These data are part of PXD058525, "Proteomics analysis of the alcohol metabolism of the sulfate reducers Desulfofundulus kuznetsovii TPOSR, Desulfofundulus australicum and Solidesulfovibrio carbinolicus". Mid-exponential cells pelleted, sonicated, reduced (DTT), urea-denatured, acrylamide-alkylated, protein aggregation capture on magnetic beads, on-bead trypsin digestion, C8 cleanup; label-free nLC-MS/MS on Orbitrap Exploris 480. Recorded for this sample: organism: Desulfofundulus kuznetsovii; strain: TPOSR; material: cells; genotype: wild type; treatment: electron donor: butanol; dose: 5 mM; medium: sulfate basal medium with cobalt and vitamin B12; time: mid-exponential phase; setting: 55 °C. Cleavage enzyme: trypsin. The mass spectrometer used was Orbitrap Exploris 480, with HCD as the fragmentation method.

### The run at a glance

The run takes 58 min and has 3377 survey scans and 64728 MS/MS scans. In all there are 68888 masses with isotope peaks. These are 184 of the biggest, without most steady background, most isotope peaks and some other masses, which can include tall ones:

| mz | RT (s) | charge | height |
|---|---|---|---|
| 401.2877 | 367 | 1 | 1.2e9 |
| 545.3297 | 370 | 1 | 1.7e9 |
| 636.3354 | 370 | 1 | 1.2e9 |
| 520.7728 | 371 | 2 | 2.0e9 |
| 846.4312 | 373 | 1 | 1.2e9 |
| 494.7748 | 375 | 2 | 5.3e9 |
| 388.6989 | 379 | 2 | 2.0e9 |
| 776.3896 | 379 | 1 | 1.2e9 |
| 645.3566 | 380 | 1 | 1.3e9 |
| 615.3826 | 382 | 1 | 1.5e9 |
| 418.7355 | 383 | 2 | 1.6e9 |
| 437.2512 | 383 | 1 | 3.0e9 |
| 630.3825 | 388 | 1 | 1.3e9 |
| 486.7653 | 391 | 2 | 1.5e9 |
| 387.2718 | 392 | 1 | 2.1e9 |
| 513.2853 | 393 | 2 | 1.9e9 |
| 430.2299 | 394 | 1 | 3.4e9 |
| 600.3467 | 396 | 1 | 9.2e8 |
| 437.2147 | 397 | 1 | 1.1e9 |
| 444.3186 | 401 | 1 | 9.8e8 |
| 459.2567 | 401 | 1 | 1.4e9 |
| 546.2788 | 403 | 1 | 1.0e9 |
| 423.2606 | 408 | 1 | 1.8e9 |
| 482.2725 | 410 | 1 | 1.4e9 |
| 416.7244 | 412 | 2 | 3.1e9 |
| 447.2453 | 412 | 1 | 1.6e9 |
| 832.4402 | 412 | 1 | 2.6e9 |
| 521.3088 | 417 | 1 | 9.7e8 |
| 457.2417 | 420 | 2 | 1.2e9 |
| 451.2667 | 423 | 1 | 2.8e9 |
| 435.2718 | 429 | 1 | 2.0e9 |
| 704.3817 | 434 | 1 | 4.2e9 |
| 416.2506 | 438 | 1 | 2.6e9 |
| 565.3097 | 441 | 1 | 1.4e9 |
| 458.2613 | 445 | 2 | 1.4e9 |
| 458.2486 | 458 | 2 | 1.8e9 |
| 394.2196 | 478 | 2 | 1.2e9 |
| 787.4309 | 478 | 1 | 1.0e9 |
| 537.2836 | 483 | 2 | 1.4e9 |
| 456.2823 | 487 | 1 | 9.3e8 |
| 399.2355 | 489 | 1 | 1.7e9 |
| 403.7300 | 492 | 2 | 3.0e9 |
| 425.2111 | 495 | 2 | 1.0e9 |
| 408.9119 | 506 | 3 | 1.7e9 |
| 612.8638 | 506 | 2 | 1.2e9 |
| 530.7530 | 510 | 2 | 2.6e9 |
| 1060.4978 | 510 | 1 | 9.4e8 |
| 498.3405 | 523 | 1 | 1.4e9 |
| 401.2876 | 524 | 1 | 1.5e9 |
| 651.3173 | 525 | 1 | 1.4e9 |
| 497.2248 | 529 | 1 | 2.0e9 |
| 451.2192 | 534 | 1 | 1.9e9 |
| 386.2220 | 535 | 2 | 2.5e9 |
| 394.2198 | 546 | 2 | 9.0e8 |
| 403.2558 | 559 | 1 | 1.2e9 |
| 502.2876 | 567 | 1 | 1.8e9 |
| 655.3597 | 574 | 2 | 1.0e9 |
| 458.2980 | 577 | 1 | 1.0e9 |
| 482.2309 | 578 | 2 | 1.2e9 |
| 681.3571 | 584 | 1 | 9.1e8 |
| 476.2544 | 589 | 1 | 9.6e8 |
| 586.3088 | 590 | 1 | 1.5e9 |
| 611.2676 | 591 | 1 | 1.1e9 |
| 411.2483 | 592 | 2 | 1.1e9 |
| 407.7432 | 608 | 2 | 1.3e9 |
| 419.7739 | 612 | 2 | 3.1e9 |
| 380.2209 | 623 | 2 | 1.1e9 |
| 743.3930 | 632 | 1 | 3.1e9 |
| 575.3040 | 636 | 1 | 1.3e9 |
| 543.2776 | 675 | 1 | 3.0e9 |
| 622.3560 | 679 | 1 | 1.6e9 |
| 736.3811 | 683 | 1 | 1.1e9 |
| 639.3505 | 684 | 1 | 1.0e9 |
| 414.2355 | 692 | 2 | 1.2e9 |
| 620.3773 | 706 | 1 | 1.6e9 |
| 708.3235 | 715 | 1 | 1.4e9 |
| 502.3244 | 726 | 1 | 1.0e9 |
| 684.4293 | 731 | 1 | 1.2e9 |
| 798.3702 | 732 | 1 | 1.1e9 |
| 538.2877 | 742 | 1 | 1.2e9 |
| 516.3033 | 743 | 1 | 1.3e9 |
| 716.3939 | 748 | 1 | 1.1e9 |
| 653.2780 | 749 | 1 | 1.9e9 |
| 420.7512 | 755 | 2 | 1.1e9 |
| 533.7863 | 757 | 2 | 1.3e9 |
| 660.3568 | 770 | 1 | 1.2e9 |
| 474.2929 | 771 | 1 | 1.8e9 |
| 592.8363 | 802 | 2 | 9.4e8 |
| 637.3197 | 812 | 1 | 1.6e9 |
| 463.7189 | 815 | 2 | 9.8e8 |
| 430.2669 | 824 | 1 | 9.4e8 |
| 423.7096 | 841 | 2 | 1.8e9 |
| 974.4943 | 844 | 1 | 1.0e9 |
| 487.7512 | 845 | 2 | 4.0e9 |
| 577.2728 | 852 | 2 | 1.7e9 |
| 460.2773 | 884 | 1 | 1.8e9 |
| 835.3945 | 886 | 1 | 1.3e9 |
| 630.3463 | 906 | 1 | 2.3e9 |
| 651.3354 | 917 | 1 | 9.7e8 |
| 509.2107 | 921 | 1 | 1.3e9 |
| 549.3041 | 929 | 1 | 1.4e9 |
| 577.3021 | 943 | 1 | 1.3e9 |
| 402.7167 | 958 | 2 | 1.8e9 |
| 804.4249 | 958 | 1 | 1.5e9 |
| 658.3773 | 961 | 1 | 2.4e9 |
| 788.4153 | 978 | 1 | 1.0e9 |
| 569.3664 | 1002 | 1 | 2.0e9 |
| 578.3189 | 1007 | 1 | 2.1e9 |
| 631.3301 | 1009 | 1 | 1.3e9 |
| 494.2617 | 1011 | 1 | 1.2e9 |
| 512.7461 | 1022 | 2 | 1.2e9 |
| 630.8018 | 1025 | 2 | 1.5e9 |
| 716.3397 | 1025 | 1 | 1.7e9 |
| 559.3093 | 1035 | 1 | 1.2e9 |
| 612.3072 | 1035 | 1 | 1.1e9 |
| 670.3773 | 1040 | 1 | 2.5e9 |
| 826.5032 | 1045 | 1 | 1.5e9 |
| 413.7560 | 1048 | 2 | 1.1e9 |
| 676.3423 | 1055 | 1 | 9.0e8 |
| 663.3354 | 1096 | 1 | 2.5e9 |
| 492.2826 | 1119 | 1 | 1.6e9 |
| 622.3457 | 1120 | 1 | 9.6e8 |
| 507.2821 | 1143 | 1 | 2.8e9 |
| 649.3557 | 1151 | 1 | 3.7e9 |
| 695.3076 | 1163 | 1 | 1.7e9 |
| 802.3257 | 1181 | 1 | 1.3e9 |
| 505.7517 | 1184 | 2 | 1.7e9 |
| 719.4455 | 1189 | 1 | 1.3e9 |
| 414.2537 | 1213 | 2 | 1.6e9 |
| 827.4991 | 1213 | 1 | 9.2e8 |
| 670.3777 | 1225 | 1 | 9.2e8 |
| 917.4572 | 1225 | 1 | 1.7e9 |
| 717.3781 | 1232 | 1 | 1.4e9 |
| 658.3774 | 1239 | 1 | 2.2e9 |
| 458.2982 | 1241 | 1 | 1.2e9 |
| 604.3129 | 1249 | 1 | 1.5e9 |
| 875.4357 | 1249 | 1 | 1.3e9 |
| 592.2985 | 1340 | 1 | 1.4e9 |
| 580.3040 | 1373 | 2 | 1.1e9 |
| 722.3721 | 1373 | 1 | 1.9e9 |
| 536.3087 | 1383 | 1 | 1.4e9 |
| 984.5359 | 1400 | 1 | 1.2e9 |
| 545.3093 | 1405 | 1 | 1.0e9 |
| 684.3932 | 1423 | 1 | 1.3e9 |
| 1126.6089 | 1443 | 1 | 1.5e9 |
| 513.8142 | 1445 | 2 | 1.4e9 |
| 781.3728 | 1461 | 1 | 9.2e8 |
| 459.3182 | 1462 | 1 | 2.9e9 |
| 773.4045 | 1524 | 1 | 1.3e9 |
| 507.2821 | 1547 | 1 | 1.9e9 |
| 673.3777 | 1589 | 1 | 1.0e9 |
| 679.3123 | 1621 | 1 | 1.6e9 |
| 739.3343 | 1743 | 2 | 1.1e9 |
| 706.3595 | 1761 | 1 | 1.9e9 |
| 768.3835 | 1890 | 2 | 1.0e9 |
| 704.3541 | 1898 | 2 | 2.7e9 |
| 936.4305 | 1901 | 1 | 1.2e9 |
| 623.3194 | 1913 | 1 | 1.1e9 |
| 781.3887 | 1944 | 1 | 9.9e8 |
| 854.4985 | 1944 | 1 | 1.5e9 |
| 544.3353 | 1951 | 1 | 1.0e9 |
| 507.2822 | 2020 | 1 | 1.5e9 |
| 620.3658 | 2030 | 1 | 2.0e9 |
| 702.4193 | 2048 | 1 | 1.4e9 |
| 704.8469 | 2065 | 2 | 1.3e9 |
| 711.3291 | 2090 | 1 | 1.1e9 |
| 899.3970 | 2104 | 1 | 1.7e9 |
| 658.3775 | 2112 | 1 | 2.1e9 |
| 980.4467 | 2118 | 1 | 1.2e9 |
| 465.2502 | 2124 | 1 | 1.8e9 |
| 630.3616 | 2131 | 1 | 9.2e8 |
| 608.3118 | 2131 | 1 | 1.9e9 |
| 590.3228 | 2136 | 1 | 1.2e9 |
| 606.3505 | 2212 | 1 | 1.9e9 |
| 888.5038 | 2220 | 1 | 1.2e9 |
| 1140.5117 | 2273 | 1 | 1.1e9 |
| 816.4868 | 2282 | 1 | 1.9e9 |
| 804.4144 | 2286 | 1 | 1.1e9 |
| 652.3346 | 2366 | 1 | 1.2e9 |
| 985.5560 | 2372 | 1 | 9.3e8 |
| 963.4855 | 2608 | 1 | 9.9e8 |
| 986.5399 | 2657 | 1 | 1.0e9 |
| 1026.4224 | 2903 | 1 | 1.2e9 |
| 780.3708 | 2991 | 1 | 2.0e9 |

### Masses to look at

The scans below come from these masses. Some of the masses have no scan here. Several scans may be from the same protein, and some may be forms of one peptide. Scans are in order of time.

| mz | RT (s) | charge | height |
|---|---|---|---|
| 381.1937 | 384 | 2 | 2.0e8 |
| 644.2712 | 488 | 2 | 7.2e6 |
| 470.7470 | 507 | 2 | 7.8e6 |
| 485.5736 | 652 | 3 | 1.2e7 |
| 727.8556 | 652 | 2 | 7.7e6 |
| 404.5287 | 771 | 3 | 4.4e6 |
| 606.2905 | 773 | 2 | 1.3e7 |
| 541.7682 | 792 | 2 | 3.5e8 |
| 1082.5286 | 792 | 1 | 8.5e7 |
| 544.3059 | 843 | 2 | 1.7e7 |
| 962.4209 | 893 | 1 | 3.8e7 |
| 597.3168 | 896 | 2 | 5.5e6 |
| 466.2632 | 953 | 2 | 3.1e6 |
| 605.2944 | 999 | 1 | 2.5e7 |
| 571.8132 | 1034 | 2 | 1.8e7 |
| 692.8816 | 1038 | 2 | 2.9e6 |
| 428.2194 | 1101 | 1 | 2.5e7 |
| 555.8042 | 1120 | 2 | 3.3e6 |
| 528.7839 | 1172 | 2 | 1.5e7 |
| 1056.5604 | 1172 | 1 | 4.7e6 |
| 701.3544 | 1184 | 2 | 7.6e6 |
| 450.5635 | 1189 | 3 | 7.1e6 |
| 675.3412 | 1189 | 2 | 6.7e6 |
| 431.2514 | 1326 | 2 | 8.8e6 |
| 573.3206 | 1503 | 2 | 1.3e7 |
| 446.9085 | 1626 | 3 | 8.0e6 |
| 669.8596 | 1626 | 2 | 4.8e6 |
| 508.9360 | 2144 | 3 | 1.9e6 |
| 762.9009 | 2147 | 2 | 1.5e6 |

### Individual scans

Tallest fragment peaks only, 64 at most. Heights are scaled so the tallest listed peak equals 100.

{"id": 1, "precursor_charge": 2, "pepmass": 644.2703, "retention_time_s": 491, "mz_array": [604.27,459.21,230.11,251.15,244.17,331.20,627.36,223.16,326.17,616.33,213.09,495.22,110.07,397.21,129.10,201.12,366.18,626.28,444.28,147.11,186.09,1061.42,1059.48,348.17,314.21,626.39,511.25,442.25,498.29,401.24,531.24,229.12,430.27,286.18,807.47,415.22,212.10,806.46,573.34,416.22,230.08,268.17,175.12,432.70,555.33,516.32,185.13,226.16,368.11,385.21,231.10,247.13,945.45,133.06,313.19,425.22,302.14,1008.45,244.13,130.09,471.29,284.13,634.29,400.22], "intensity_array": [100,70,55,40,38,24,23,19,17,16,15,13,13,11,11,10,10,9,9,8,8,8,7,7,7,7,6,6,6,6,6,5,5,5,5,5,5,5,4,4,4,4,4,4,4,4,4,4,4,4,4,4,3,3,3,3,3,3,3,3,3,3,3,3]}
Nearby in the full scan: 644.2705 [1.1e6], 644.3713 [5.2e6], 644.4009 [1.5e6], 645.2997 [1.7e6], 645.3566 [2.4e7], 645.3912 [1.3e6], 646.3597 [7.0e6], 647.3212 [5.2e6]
Best hit: no reliable match

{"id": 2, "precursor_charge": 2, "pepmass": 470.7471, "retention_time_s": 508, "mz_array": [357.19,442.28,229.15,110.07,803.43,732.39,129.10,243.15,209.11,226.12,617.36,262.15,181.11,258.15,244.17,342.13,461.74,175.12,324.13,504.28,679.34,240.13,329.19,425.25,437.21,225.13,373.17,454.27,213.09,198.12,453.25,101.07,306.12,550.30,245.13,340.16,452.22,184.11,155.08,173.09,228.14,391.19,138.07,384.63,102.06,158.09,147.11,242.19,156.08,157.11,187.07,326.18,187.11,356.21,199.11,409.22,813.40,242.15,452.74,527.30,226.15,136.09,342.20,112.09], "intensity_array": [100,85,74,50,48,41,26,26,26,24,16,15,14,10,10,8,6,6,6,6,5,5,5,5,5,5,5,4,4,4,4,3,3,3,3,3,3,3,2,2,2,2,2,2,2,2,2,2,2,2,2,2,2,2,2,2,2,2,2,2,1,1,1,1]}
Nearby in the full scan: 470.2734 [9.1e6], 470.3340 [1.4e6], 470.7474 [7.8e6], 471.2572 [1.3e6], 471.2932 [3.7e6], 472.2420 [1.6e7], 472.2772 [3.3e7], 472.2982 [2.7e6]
Best hit: HADLLESR (prob. 99%)
Fragment ions:
- Imm-E, 102.06
- Imm-H, 110.07
- Imm-R-NH3, 112.09
- y1-H2O, 157.11
- y1-NH3, 158.09
- y1, 175.12
- a2, 181.11
- b2, 209.11
- y2-NH3, 245.13
- y2, 262.15
- b3-H2O, 306.12
- b3, 324.13
- internal-DLL, 342.20
- y3, 391.19
- b4, 437.21
- prec-H2O²⁺, 461.74
- y4, 504.28
- b5, 550.30
- y5, 617.36
- b6, 679.34
- y6, 732.39
- y7, 803.43

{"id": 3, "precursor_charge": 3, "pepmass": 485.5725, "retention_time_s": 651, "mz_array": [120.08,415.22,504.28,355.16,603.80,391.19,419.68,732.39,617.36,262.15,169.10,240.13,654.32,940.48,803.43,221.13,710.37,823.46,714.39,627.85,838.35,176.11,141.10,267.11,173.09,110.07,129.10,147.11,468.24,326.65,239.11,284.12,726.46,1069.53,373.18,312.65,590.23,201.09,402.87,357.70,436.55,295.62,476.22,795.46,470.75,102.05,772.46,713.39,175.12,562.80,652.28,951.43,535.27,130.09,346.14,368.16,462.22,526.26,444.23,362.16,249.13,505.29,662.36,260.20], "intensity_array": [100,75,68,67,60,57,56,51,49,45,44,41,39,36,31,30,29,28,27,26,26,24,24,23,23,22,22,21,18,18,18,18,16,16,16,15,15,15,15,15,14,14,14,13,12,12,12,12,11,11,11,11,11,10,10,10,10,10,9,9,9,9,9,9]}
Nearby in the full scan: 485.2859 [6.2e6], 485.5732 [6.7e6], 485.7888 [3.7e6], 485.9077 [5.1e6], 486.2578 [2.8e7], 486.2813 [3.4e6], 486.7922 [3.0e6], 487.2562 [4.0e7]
Compared with scan 2, this peptide measures about 514.22 Da heavier. Recurring here: that scan's y1, y2, y3, y4, y5, y6 and y7. Shifted by that mass: scan 2's b3 to 838.35 (b7 here), b4 to 951.43 (b8 here).
Best hit: FTHEHADLLESR (prob. 99%)
Fragment ions:
- Imm-E, 102.05
- Imm-H, 110.07
- Imm-F, 120.08
- y1, 175.12
- a2, 221.13
- internal-TH, 239.11
- b2, 249.13
- y2, 262.15
- internal-HE, 267.11
- b5²⁺, 326.65
- y6-H2O²⁺, 357.70
- b6²⁺, 362.16
- internal-THE, 368.16
- y3, 391.19
- y10³⁺, 402.87
- b7²⁺, 419.68
- y11³⁺, 436.55
- y8²⁺, 470.75
- b8²⁺, 476.22
- y4, 504.28
- y9-H2O²⁺, 526.26
- y9²⁺, 535.27
- y10²⁺, 603.80
- y5, 617.36
- b5, 652.28
- y11²⁺, 654.32
- y6-H2O, 714.39
- y6, 732.39
- y7, 803.43
- b7, 838.35
- y8, 940.48
- b8, 951.43
- y9, 1069.53

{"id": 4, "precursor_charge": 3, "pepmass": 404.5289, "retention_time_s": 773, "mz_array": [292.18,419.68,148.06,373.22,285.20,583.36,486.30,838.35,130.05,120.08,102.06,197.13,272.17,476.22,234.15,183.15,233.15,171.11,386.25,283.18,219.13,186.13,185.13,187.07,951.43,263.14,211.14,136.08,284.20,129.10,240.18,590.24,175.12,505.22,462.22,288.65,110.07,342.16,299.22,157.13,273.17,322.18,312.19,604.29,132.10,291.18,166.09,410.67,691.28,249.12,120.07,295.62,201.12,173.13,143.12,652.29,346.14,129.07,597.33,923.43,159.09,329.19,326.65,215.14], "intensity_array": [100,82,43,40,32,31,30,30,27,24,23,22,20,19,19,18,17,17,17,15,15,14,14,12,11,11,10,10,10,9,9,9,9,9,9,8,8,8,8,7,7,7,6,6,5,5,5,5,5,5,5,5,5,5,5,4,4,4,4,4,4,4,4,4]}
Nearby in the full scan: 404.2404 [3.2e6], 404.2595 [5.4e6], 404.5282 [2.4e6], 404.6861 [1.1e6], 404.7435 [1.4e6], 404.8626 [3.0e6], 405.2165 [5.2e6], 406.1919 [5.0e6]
Compared with scan 3, the neutral mass is about 243.13 Da lighter. The peaks in common include that scan's b2, b5, b5²⁺, b7, b7²⁺, b8 and b8²⁺. Shifted by that mass: that scan's y3 to 148.06 (y1 here).
Best hit: FTHEHADLLE (prob. 98%)
Fragment ions:
- Imm-E, 102.06
- Imm-H, 110.07
- Imm-F, 120.08
- y1-H2O, 130.05
- y1, 148.06
- b2, 249.12
- b5²⁺, 326.65
- b7-H2O²⁺, 410.67
- b7²⁺, 419.68
- b8²⁺, 476.22
- internal-THEH, 505.22
- b5, 652.29
- b7, 838.35
- a8, 923.43
- b8, 951.43

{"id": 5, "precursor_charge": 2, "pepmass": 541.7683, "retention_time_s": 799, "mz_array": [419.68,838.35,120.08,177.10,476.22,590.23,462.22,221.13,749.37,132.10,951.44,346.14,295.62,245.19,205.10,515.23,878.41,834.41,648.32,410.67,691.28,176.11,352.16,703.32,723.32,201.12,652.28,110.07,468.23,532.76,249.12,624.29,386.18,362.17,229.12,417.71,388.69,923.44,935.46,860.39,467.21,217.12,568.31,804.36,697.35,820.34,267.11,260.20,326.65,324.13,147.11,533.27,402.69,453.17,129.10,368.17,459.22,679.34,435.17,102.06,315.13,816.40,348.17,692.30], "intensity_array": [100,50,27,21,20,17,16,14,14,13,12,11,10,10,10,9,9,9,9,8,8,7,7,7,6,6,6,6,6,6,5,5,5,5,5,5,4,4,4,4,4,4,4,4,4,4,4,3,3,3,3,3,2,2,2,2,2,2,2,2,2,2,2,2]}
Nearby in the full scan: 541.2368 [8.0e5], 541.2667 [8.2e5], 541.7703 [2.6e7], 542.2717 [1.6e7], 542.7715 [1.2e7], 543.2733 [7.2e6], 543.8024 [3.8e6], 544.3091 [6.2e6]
Compared with scan 4, this peptide measures about 129.04 Da lighter. Recurring here: that scan's b2, b5, b5²⁺, b7, b7²⁺, b8 and b8²⁺.
Best hit: FTHEHADLL (prob. 99%)
Fragment ions:
- Imm-E, 102.06
- Imm-H, 110.07
- Imm-F, 120.08
- y1, 132.10
- internal-DL-CO, 201.12
- a2, 221.13
- internal-DL, 229.12
- y2, 245.19
- b2, 249.12
- internal-HE, 267.11
- internal-HAD, 324.13
- b5²⁺, 326.65
- b6²⁺, 362.17
- b3-H2O, 368.17
- b3, 386.18
- b7-H2O²⁺, 410.67
- y7²⁺, 417.71
- b7²⁺, 419.68
- internal-EHAD, 453.17
- y8-H2O²⁺, 459.22
- b8-H2O²⁺, 467.21
- y8²⁺, 468.23
- b8²⁺, 476.22
- b4, 515.23
- prec-H2O²⁺, 532.76
- y5, 568.31
- a5, 624.29
- b5, 652.28
- y6-H2O, 679.34
- y6, 697.35
- b6, 723.32
- y7-H2O, 816.40
- b7-H2O, 820.34
- y7, 834.41
- b7, 838.35
- a8, 923.44
- y8, 935.46
- b8, 951.44

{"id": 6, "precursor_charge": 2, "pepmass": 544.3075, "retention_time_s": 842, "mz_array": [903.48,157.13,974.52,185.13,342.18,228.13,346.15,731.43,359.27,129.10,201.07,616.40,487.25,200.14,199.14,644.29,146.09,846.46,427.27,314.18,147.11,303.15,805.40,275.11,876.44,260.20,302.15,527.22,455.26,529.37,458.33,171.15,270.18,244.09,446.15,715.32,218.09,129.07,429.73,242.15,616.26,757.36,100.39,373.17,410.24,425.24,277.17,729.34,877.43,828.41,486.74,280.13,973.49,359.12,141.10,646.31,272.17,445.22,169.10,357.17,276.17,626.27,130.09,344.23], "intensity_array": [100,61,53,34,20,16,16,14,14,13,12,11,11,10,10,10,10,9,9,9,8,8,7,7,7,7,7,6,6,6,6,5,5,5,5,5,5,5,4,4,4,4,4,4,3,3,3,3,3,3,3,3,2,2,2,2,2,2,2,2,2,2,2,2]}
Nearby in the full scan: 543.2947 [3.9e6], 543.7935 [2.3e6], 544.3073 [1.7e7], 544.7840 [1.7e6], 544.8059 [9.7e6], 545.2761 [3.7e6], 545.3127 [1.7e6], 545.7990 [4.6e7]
Best hit: LAGDDSAVVLK (prob. 90%)
Fragment ions:
- internal-AG, 129.07
- y1-H2O, 129.10
- y1-NH3, 130.09
- y1, 147.11
- a2, 157.13
- internal-VV-CO, 171.15
- b2, 185.13
- internal-VV, 199.14
- b3, 242.15
- internal-AGD, 244.09
- y2, 260.20
- internal-AVV, 270.18
- internal-AGDD, 359.12
- y3, 359.27
- y4, 458.33
- y5, 529.37
- y6, 616.40
- b8, 729.34
- y7, 731.43
- b9, 828.41
- y8, 846.46
- y9, 903.48
- y10, 974.52

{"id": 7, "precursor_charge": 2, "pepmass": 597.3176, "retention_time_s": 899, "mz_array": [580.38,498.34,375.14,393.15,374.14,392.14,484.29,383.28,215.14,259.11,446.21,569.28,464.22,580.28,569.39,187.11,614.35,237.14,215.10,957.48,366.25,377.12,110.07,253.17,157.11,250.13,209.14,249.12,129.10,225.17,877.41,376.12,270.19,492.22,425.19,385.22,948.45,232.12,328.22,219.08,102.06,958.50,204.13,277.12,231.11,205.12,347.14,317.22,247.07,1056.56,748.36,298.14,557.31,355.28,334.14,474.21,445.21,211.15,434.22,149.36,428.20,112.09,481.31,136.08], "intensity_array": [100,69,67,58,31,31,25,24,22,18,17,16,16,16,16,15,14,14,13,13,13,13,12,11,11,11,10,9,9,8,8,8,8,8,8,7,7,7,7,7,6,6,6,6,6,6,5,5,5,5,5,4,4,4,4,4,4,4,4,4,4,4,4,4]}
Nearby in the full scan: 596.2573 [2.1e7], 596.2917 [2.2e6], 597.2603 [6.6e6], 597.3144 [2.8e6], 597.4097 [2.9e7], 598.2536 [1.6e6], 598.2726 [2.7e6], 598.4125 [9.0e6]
Best hit: HVDIDPAEIGK (prob. 60%)
Fragment ions:
- Imm-E, 102.06
- Imm-H, 110.07
- y1-H2O, 129.10
- y2-NH3, 187.11
- y2, 204.13
- a2, 209.14
- b2, 237.14
- y3, 317.22
- b5, 580.28
- y6, 614.35
- b7, 748.36
- b8, 877.41
- y9, 957.48
- y10, 1056.56

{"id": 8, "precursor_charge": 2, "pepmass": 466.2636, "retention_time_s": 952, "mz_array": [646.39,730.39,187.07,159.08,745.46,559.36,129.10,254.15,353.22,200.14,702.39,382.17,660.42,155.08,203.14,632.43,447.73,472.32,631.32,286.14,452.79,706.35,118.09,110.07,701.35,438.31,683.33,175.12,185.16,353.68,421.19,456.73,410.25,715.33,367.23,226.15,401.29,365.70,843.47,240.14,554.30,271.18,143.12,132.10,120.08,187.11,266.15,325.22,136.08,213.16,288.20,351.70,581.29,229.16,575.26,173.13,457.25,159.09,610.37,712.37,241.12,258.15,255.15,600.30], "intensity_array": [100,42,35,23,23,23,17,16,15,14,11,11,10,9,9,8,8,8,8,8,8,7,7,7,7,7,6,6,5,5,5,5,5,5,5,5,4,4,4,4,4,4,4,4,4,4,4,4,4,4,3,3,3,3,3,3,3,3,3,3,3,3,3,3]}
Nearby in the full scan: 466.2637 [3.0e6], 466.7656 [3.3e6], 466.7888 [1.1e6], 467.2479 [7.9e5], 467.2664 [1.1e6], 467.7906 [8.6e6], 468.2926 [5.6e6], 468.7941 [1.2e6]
Best hit: DAVSSAIIR (prob. 99%)
Fragment ions:
- a2, 159.08
- y1, 175.12
- b2, 187.07
- internal-VS, 187.11
- a3, 258.15
- y2-NH3, 271.18
- b3, 286.14
- y2, 288.20
- y3, 401.29
- y4, 472.32
- y5, 559.36
- y6, 646.39
- y7, 745.46

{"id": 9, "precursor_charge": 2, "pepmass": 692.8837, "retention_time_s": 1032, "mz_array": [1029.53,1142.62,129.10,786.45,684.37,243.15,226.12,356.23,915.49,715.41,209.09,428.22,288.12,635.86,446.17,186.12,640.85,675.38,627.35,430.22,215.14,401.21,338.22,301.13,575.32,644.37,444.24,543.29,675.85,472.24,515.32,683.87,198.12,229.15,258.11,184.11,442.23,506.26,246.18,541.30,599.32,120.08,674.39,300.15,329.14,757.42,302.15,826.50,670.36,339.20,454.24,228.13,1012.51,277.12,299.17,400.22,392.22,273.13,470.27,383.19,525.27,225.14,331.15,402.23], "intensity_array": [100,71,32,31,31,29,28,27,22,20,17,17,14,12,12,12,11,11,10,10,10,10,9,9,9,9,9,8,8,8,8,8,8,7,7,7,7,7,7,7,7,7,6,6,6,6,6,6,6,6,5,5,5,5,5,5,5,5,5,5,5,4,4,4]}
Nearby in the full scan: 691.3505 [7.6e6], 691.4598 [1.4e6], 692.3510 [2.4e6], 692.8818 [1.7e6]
Best hit: NKINEAAELINR (prob. 99%)
Fragment ions:
- b2-H2O, 225.14
- b2-NH3, 226.12
- internal-IN, 228.13
- b2, 243.15
- b3-H2O, 338.22
- b3-NH3, 339.20
- b3, 356.23
- internal-INEA, 428.22
- b4, 470.27
- y9-H2O²⁺, 506.26
- b5, 599.32
- y5-NH3, 627.35
- y11²⁺, 635.86
- y5, 644.37
- b6, 670.36
- prec-H2O²⁺, 683.87
- prec-NH3²⁺, 684.37
- y6, 715.41
- y7, 786.45
- y8, 915.49
- y9-NH3, 1012.51
- y9, 1029.53
- y10, 1142.62

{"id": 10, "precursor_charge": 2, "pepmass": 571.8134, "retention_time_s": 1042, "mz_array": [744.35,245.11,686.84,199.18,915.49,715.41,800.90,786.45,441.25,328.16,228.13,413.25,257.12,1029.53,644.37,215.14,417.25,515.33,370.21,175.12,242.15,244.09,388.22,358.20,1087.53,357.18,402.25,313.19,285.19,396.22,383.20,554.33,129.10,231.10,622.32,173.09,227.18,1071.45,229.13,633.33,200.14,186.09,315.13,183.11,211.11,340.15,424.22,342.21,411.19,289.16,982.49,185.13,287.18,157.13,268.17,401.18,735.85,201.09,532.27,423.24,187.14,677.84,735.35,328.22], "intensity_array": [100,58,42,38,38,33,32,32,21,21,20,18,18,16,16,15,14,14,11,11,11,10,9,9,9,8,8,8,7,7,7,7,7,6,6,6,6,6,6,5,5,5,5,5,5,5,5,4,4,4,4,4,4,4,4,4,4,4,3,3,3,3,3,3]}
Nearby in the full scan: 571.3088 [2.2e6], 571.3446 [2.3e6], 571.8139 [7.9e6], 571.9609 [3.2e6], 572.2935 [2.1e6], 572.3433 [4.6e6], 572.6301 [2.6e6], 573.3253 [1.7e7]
Against scan 9, this peptide measures about 242.14 Da lighter. Shared peaks include that scan's y5, y6, y7, y8 and y9. Shifted by that mass: that scan's b5 to 357.18 (b3 here).
Best hit: INEAAELINR (prob. 99%)
Fragment ions:
- y1, 175.12
- a2, 200.14
- b2-NH3, 211.11
- b2, 228.13
- y2, 289.16
- internal-NEA, 315.13
- b3-NH3, 340.15
- b3, 357.18
- y3, 402.25
- b4-NH3, 411.19
- y4, 515.33
- y5, 644.37
- y6, 715.41
- y7, 786.45
- y8, 915.49
- y9, 1029.53

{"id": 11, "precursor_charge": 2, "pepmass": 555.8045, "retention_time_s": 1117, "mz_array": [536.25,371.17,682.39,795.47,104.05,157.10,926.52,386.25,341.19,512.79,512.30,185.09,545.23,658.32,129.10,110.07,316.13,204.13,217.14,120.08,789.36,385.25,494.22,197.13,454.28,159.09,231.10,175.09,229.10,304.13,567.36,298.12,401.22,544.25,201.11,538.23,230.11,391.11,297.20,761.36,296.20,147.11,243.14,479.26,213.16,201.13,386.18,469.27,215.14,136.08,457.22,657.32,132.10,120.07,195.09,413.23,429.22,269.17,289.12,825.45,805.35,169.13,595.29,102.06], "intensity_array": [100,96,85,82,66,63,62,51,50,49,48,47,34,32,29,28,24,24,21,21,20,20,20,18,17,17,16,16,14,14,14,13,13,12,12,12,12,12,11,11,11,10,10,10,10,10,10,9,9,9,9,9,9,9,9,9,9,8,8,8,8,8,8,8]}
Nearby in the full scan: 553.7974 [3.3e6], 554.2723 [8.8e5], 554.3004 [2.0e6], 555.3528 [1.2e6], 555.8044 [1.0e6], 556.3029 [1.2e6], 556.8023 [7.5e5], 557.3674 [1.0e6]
Best hit: SPMIDIIHGK (prob. 99%)
Fragment ions:
- Imm-M, 104.05
- Imm-H, 110.07
- y1-H2O, 129.10
- y1, 147.11
- a2, 157.10
- b2, 185.09
- internal-HG, 195.09
- internal-PM-CO, 201.11
- y2, 204.13
- internal-PM, 229.10
- b3-H2O, 298.12
- b3, 316.13
- y3, 341.19
- a4, 401.22
- b4, 429.22
- y4, 454.28
- internal-DIIH, 479.26
- b5, 544.25
- y5, 567.36
- b6, 657.32
- y6, 682.39
- y7, 795.47
- y8, 926.52

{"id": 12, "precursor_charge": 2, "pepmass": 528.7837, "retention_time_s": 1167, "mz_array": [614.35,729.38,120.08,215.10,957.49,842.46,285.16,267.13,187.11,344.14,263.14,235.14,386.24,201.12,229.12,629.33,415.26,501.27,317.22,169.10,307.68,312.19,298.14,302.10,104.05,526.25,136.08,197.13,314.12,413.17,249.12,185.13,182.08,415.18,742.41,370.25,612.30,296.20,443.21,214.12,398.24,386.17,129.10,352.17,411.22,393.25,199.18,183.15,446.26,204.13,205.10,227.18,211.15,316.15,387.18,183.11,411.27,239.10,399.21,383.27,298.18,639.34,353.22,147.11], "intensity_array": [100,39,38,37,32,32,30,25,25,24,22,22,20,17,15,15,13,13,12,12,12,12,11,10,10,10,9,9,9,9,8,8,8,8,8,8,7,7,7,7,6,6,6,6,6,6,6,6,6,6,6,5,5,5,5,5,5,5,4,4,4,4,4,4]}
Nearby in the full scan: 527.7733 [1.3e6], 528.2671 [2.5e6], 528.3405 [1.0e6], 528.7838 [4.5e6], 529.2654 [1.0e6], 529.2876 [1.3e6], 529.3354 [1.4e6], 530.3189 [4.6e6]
Best hit: VDIDPAEIGK (prob. 99%)
Fragment ions:
- y1-H2O, 129.10
- y1, 147.11
- a2, 187.11
- y2, 204.13
- b2, 215.10
- internal-PAE, 298.14
- y6²⁺, 307.68
- y3, 317.22
- internal-DID, 344.14
- internal-PAEI, 411.22
- internal-DPAE, 413.17
- b4, 443.21
- y4, 446.26
- y6, 614.35
- y7, 729.38
- y8, 842.46
- y9, 957.49

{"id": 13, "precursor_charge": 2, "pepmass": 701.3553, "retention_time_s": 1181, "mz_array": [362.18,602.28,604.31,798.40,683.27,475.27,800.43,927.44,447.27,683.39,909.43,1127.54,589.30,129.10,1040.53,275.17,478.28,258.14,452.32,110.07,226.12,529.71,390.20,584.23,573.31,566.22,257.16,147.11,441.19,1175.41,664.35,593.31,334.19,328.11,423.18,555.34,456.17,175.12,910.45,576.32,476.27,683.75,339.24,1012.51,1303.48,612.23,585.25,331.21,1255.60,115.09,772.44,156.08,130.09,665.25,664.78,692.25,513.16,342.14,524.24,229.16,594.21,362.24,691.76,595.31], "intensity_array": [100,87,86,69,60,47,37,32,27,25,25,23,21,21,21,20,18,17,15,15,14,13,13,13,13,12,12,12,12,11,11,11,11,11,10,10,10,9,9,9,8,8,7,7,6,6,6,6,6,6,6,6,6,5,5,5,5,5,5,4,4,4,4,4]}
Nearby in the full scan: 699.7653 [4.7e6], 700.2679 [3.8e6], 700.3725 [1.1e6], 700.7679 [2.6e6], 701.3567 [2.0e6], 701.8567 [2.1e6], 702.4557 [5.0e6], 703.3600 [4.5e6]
Best hit: (-17.03)-QIHIEPVPDDQK (prob. 99%)
Fragment ions:
- Imm-H, 110.07
- y1-H2O, 129.10
- y1-NH3, 130.09
- y1, 147.11
- y2-H2O, 257.16
- y2-NH3, 258.14
- y2, 275.17
- internal-PDD, 328.11
- a3, 334.19
- b3, 362.18
- y3, 390.20
- a4, 447.27
- internal-PDDQ, 456.17
- b4, 475.27
- internal-PVPDD, 524.24
- a5, 576.32
- y5-NH3, 585.25
- y10²⁺, 589.30
- y5, 602.28
- b5, 604.31
- a7, 772.44
- y7, 798.40
- b7, 800.43
- y8-H2O, 909.43
- y8, 927.44
- b9, 1012.51
- y9, 1040.53
- b10, 1127.54
- b11, 1255.60

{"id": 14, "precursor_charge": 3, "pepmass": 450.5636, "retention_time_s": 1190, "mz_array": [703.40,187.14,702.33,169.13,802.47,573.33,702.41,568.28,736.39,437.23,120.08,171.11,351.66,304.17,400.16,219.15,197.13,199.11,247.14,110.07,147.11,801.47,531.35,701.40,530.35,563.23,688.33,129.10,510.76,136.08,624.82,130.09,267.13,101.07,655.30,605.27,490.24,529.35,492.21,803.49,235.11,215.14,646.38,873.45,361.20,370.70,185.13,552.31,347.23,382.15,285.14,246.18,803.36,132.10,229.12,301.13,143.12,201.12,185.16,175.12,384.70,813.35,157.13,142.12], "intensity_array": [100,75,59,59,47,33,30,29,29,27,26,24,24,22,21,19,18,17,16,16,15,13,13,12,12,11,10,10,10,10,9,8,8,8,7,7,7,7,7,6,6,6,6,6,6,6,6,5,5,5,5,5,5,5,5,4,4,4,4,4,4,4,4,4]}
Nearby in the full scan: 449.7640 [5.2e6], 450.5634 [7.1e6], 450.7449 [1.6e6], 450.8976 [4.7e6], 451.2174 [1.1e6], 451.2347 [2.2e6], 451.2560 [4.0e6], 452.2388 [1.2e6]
Best hit: TIDFHYPETVK (prob. 99%)
Fragment ions:
- Imm-H, 110.07
- Imm-F, 120.08
- y1-H2O, 129.10
- y1-NH3, 130.09
- Imm-Y, 136.08
- y1, 147.11
- a2, 187.14
- b2-H2O, 197.13
- b2, 215.14
- y2, 246.18
- y3, 347.23
- internal-DFH, 400.16
- y7²⁺, 437.23
- y8²⁺, 510.76
- internal-DFHY, 563.23
- y9²⁺, 568.28
- y5, 573.33
- y10²⁺, 624.82
- y6, 736.39
- y7, 873.45

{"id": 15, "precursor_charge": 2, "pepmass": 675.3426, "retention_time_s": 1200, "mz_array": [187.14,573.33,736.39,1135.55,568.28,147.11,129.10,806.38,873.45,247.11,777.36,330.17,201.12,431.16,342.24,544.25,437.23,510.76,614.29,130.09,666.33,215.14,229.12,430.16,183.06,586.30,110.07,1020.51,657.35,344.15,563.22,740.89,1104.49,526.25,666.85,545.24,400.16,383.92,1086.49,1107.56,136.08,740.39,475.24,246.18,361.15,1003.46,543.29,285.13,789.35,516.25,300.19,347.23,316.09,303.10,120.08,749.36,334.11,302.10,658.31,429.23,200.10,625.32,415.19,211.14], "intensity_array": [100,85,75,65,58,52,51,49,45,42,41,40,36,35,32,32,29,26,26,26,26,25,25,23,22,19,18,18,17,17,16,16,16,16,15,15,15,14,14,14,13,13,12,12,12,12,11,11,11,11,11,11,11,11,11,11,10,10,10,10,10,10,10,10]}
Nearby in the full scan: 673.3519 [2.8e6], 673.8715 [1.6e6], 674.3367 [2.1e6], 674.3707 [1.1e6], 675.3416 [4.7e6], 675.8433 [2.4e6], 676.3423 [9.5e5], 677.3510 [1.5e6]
Same neutral mass as scan 14, in a different charge state and at about the same time. The peaks in common include that scan's y2, y3, y5, y6, y7, y7²⁺, y8²⁺ and y9²⁺.
Best hit: TIDFHYPETVK (prob. 99%)
Fragment ions:
- Imm-H, 110.07
- Imm-F, 120.08
- y1-H2O, 129.10
- y1-NH3, 130.09
- Imm-Y, 136.08
- y1, 147.11
- a2, 187.14
- internal-TV, 201.12
- b2, 215.14
- internal-ID, 229.12
- y2, 246.18
- internal-FH, 285.13
- b3, 330.17
- y3, 347.23
- internal-DFH, 400.16
- y7²⁺, 437.23
- y8²⁺, 510.76
- internal-DFHY, 563.22
- y9²⁺, 568.28
- y5, 573.33
- a5, 586.30
- b5, 614.29
- prec-H2O²⁺, 666.33
- y6, 736.39
- a6, 749.36
- b6, 777.36
- y7, 873.45
- b8, 1003.46
- y8, 1020.51
- b9-H2O, 1086.49
- y9, 1135.55

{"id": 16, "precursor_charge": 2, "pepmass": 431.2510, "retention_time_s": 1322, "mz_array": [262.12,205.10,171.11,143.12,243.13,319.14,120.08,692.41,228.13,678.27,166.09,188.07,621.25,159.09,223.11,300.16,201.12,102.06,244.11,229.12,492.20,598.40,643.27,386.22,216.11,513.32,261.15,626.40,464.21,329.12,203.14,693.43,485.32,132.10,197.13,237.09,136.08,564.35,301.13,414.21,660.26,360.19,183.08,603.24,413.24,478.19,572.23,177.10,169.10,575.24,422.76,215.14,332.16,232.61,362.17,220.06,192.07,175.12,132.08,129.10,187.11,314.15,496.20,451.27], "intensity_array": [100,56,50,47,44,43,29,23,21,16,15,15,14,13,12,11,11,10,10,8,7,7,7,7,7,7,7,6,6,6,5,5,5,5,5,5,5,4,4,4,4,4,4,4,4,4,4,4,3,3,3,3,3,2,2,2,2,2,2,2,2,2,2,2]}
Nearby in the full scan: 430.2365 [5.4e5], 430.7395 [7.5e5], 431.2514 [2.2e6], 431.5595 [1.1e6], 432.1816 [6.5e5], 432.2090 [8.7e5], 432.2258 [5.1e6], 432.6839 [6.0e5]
Best hit: unidentified

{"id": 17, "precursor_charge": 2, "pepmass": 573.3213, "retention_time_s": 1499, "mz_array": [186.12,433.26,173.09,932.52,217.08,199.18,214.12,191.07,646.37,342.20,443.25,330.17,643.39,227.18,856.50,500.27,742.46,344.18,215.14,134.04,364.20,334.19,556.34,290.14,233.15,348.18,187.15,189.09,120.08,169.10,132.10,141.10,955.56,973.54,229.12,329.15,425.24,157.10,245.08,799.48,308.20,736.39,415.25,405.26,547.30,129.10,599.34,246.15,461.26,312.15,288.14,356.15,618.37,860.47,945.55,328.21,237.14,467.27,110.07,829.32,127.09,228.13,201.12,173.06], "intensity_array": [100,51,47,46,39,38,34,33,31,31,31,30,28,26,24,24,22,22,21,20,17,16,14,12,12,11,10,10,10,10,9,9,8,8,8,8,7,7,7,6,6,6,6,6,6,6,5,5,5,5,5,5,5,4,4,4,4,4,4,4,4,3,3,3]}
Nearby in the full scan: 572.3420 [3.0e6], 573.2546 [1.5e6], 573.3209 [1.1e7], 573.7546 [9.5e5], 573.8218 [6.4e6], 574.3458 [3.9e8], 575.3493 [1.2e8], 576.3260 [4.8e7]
Best hit: NVPVHVPIVGD (prob. 99%)
Fragment ions:
- Imm-H, 110.07
- y1, 134.04
- y2-H2O, 173.06
- a2, 186.12
- y2, 191.07
- b2, 214.12
- y3, 290.14
- internal-PVH, 334.19
- internal-VPVH, 433.26
- y5, 500.27
- b5, 547.30
- y6, 599.34
- a6, 618.37
- internal-PVHVPI, 643.39
- b6, 646.37
- y7, 736.39
- b8, 856.50
- y9, 932.52

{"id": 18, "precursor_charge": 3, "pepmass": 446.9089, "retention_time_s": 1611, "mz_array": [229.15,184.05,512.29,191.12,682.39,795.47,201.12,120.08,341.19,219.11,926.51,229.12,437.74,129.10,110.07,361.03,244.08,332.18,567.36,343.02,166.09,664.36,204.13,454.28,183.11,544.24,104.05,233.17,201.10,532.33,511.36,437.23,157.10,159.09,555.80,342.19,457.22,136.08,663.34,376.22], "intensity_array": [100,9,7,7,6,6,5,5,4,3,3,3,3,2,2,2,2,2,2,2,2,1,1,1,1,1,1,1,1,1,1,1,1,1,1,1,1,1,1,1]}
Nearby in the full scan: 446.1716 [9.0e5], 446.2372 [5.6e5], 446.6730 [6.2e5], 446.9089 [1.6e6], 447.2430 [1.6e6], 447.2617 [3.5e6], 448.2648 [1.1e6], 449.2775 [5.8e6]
Relative to scan 11, the neutral mass is about 228.11 Da heavier. Shared peaks include scan 11's y2, y3, y4, y5, y6, y7 and y8. Moved by the same mass: scan 11's b3 to 544.24 (b5 here).
Best hit: LDSPMIDIIHGK (prob. 99%)
Fragment ions:
- Imm-M, 104.05
- Imm-H, 110.07
- y1-H2O, 129.10
- a2, 201.12
- y2, 204.13
- b2, 229.12
- y3, 341.19
- y4, 454.28
- internal-PMID, 457.22
- y9²⁺, 512.29
- b5, 544.24
- y10²⁺, 555.80
- y5, 567.36
- y6, 682.39
- y7, 795.47
- y8, 926.51

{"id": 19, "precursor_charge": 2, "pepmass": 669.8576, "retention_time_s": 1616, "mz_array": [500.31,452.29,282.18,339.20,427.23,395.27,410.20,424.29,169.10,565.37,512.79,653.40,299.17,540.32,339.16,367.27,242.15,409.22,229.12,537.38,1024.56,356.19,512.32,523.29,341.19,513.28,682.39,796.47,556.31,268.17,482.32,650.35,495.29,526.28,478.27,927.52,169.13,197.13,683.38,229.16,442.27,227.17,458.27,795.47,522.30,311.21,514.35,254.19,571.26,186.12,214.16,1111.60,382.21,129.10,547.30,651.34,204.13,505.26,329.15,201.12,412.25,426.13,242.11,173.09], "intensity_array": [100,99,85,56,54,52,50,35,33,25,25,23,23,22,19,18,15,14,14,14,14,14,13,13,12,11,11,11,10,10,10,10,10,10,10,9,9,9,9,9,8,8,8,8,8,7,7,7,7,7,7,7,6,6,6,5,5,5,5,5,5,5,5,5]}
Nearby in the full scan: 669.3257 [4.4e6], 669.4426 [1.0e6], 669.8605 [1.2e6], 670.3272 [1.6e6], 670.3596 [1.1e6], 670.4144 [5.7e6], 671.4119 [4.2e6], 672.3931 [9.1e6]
Same neutral mass as scan 18, in a different charge state and at about the same time. The peaks in common include that scan's b2, y2, y6 and y7.
Best hit: LDSPMIDIIHGK (prob. 70%)
Fragment ions:
- y1-H2O, 129.10
- y2-H2O, 186.12
- a2, 201.12
- y2, 204.13
- b2, 229.12
- y6, 682.39
- y7, 795.47

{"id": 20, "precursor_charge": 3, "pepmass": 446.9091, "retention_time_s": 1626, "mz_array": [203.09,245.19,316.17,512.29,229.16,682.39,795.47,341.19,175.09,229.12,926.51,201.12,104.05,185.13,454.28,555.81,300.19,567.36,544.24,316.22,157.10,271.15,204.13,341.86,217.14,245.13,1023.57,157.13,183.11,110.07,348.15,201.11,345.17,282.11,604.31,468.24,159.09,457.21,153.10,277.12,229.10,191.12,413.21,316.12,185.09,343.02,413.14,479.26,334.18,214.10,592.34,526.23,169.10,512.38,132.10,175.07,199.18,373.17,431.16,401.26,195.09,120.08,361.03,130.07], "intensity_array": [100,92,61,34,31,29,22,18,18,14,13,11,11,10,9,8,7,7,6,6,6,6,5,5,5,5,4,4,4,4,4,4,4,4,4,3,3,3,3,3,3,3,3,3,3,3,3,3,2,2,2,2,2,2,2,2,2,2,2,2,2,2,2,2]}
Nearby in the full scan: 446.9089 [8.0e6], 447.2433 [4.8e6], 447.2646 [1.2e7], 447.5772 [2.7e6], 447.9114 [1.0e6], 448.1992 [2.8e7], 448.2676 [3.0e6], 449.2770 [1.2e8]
The same precursor as scan 18 and at about the same time. Recurring here: that scan's y3, y4, y5, y6, y7, y8, y9²⁺ and y10²⁺.
Best hit: LDSPMIDIIHGK (prob. 99%)
Fragment ions:
- Imm-M, 104.05
- Imm-H, 110.07
- a2, 201.12
- y2, 204.13
- b2, 229.12
- y3, 341.19
- y9³⁺, 341.86
- b4, 413.21
- internal-DSPM, 431.16
- y4, 454.28
- internal-PMID, 457.21
- y9²⁺, 512.29
- b5-H2O, 526.23
- b5, 544.24
- y10²⁺, 555.81
- y5, 567.36
- y11-H2O²⁺, 604.31
- y6, 682.39
- y7, 795.47
- y8, 926.51
- y9, 1023.57

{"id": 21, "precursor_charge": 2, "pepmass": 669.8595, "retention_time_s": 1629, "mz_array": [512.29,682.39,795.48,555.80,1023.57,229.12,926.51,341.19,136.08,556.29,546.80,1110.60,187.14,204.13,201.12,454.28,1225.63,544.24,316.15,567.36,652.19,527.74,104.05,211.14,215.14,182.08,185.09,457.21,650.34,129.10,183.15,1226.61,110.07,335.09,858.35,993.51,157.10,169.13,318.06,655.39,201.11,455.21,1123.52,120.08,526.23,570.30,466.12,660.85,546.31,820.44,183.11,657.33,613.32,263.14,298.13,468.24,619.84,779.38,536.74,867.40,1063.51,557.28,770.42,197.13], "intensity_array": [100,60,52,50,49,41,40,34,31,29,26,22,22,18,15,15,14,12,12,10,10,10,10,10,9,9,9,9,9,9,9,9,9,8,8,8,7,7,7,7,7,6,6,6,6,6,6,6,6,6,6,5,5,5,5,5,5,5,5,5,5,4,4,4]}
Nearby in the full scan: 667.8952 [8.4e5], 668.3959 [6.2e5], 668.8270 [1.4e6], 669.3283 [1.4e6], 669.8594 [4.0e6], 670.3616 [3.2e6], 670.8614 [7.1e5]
Same neutral mass as scan 18, in a different charge state and at about the same time. Shared peaks include scan 18's y3, y4, y5, y6, y7, y8, y9²⁺ and y10²⁺.
Best hit: LDSPMIDIIHGK (prob. 99%)
Fragment ions:
- Imm-M, 104.05
- Imm-H, 110.07
- y1-H2O, 129.10
- internal-SP-CO, 157.10
- internal-SP, 185.09
- a2, 201.12
- y2, 204.13
- b2, 229.12
- b3, 316.15
- y3, 341.19
- y4, 454.28
- internal-PMID, 457.21
- y9²⁺, 512.29
- b5-H2O, 526.23
- b5, 544.24
- y10-H2O²⁺, 546.80
- y10²⁺, 555.80
- y5, 567.36
- internal-PMIDI, 570.30
- y11²⁺, 613.32
- b6, 657.33
- prec-H2O²⁺, 660.85
- y6, 682.39
- y7, 795.48
- y8, 926.51
- y9, 1023.57
- y10, 1110.60
- y11, 1225.63

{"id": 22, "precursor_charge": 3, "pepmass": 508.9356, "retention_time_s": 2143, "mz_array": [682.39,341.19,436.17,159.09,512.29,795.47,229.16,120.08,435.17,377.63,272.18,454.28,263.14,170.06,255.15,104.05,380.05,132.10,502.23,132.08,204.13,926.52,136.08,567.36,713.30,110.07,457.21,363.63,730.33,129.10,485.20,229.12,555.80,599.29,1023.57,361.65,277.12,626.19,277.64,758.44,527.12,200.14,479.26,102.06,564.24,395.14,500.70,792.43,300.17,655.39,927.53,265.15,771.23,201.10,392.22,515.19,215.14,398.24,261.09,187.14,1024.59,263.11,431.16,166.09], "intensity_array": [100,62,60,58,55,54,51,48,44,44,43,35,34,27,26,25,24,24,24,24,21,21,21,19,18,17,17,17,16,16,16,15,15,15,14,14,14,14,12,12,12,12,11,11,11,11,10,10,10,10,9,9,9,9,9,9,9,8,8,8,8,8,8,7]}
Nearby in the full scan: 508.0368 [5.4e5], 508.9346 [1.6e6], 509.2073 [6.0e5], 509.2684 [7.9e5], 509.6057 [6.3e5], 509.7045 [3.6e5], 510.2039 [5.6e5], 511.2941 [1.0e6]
Compared with scan 20, the neutral mass is about 186.08 Da heavier. Recurring here: that scan's y4, y5, y6, y7, y8, y9, y9²⁺ and y10²⁺. Moved by the same mass: that scan's b4 to 599.29 (b5 here), b5 to 730.33 (b6 here).
Best hit: WLDSPMIDIIHGK (prob. 99%)
Fragment ions:
- Imm-M, 104.05
- Imm-H, 110.07
- y1-H2O, 129.10
- Imm-W, 159.09
- y2, 204.13
- a2, 272.18
- b2, 300.17
- y3, 341.19
- y7²⁺, 398.24
- internal-DSPM, 431.16
- y4, 454.28
- internal-PMID, 457.21
- internal-DIIH, 479.26
- b4, 502.23
- y9²⁺, 512.29
- y10²⁺, 555.80
- y5, 567.36
- b5, 599.29
- y6, 682.39
- b6, 730.33
- y7, 795.47
- y8, 926.52
- y9, 1023.57

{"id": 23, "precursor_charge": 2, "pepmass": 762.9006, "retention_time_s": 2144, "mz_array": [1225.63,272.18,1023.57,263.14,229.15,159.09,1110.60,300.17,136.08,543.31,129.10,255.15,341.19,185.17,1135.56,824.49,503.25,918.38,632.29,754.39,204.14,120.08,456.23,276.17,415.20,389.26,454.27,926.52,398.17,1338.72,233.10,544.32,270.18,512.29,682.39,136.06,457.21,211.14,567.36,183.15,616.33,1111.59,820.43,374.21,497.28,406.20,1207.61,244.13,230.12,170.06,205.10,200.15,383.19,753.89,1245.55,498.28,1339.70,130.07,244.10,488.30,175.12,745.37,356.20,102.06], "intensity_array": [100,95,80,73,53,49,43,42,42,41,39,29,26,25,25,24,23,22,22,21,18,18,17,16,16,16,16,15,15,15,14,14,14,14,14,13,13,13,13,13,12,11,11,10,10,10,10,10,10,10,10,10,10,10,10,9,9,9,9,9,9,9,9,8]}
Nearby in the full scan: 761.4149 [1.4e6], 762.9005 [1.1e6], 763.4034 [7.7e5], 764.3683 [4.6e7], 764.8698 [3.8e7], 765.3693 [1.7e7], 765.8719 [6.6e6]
The same neutral mass as scan 22, in a different charge state and at about the same time. The peaks in common include scan 22's y2, y3, y4, y5, y6, y8, y9 and y9²⁺.
Best hit: WLDSPMIDIIHGK (prob. 99%)
Fragment ions:
- y1-H2O, 129.10
- Imm-W, 159.09
- y2, 204.14
- a2, 272.18
- b2, 300.17
- y3, 341.19
- b3, 415.20
- y4, 454.27
- internal-PMID, 457.21
- y9²⁺, 512.29
- y5, 567.36
- y6, 682.39
- prec-H2O²⁺, 753.89
- prec-NH3²⁺, 754.39
- y8, 926.52
- y9, 1023.57
- y10, 1110.60
- y11-H2O, 1207.61
- y11, 1225.63
- y12, 1338.72

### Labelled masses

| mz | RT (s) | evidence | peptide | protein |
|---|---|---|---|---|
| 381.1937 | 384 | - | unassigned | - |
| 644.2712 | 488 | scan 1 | unassigned | - |
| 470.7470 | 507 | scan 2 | HADLLESR | Succinate dehydrogenase / fumarate reductase flavoprotein subunit (A0A1M5DB92) |
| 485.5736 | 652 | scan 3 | FTHEHADLLESR | Succinate dehydrogenase / fumarate reductase flavoprotein subunit (A0A1M5DB92) |
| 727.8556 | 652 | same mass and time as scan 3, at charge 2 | FTHEHADLLESR | Succinate dehydrogenase / fumarate reductase flavoprotein subunit (A0A1M5DB92) |
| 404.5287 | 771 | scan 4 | FTHEHADLLE | Succinate dehydrogenase / fumarate reductase flavoprotein subunit (A0A1M5DB92) |
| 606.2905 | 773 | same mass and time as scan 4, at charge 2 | FTHEHADLLE | Succinate dehydrogenase / fumarate reductase flavoprotein subunit (A0A1M5DB92) |
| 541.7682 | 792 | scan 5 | FTHEHADLL | Succinate dehydrogenase / fumarate reductase flavoprotein subunit (A0A1M5DB92) |
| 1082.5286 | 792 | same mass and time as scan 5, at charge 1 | FTHEHADLL | Succinate dehydrogenase / fumarate reductase flavoprotein subunit (A0A1M5DB92) |
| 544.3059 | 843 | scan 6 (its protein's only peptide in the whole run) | LAGDDSAVVLK | glmS (rests on one peptide) |
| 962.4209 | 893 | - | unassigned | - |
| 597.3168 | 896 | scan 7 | HVDIDPAEIGK (uncertain) | Acetolactate synthase (A0A1M6E5D1), if the peptide is right |
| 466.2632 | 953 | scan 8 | DAVSSAIIR | Succinate dehydrogenase / fumarate reductase flavoprotein subunit (A0A1M5DB92) |
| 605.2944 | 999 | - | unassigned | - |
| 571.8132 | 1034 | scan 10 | INEAAELINR | Acetolactate synthase (A0A1M6E5D1) |
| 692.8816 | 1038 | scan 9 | NKINEAAELINR | Acetolactate synthase (A0A1M6E5D1) |
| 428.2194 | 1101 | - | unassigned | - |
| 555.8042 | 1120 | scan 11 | SPMIDIIHGK | Succinate dehydrogenase / fumarate reductase flavoprotein subunit (A0A1M5DB92) |
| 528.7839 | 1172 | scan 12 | VDIDPAEIGK | Acetolactate synthase (A0A1M6E5D1) |
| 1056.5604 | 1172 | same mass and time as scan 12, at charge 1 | VDIDPAEIGK | Acetolactate synthase (A0A1M6E5D1) |
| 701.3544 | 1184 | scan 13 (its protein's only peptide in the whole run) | (-17.03)-QIHIEPVPDDQK | Fe-S oxidoreductase (A0A1M6DAP5) (rests on one peptide) |
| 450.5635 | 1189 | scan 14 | TIDFHYPETVK | Acetolactate synthase (A0A1M6E5D1) |
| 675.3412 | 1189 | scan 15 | TIDFHYPETVK | Acetolactate synthase (A0A1M6E5D1) |
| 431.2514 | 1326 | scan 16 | unassigned | - |
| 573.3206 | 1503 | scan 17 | NVPVHVPIVGD | Acetolactate synthase (A0A1M6E5D1) |
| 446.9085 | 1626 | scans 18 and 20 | LDSPMIDIIHGK | Succinate dehydrogenase / fumarate reductase flavoprotein subunit (A0A1M5DB92) |
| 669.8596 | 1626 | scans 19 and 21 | LDSPMIDIIHGK | Succinate dehydrogenase / fumarate reductase flavoprotein subunit (A0A1M5DB92) |
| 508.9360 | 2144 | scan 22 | WLDSPMIDIIHGK | Succinate dehydrogenase / fumarate reductase flavoprotein subunit (A0A1M5DB92) |
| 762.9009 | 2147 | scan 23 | WLDSPMIDIIHGK | Succinate dehydrogenase / fumarate reductase flavoprotein subunit (A0A1M5DB92) |

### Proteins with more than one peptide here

- Scans 2, 3, 4, 5, 8, 11, 18, 20, 21, 22 and 23: 8 peptides of Succinate dehydrogenase / fumarate reductase flavoprotein subunit (SAMN02745218_02776, A0A1M5DB92, Desulfofundulus australicus). These scans cover residues 62-73, 360-368 and 387-399 of its 533 residues. Scan 19 may belong here too.
- Scans 9, 10, 12, 14, 15 and 17: 5 peptides of Acetolactate synthase (SAMN02745219_01101, A0A1M6E5D1, Desulfofundulus thermosubterraneus). These scans cover residues 167-177, 190-201 and 299-319 of its 554 residues. Scan 7 may belong here too.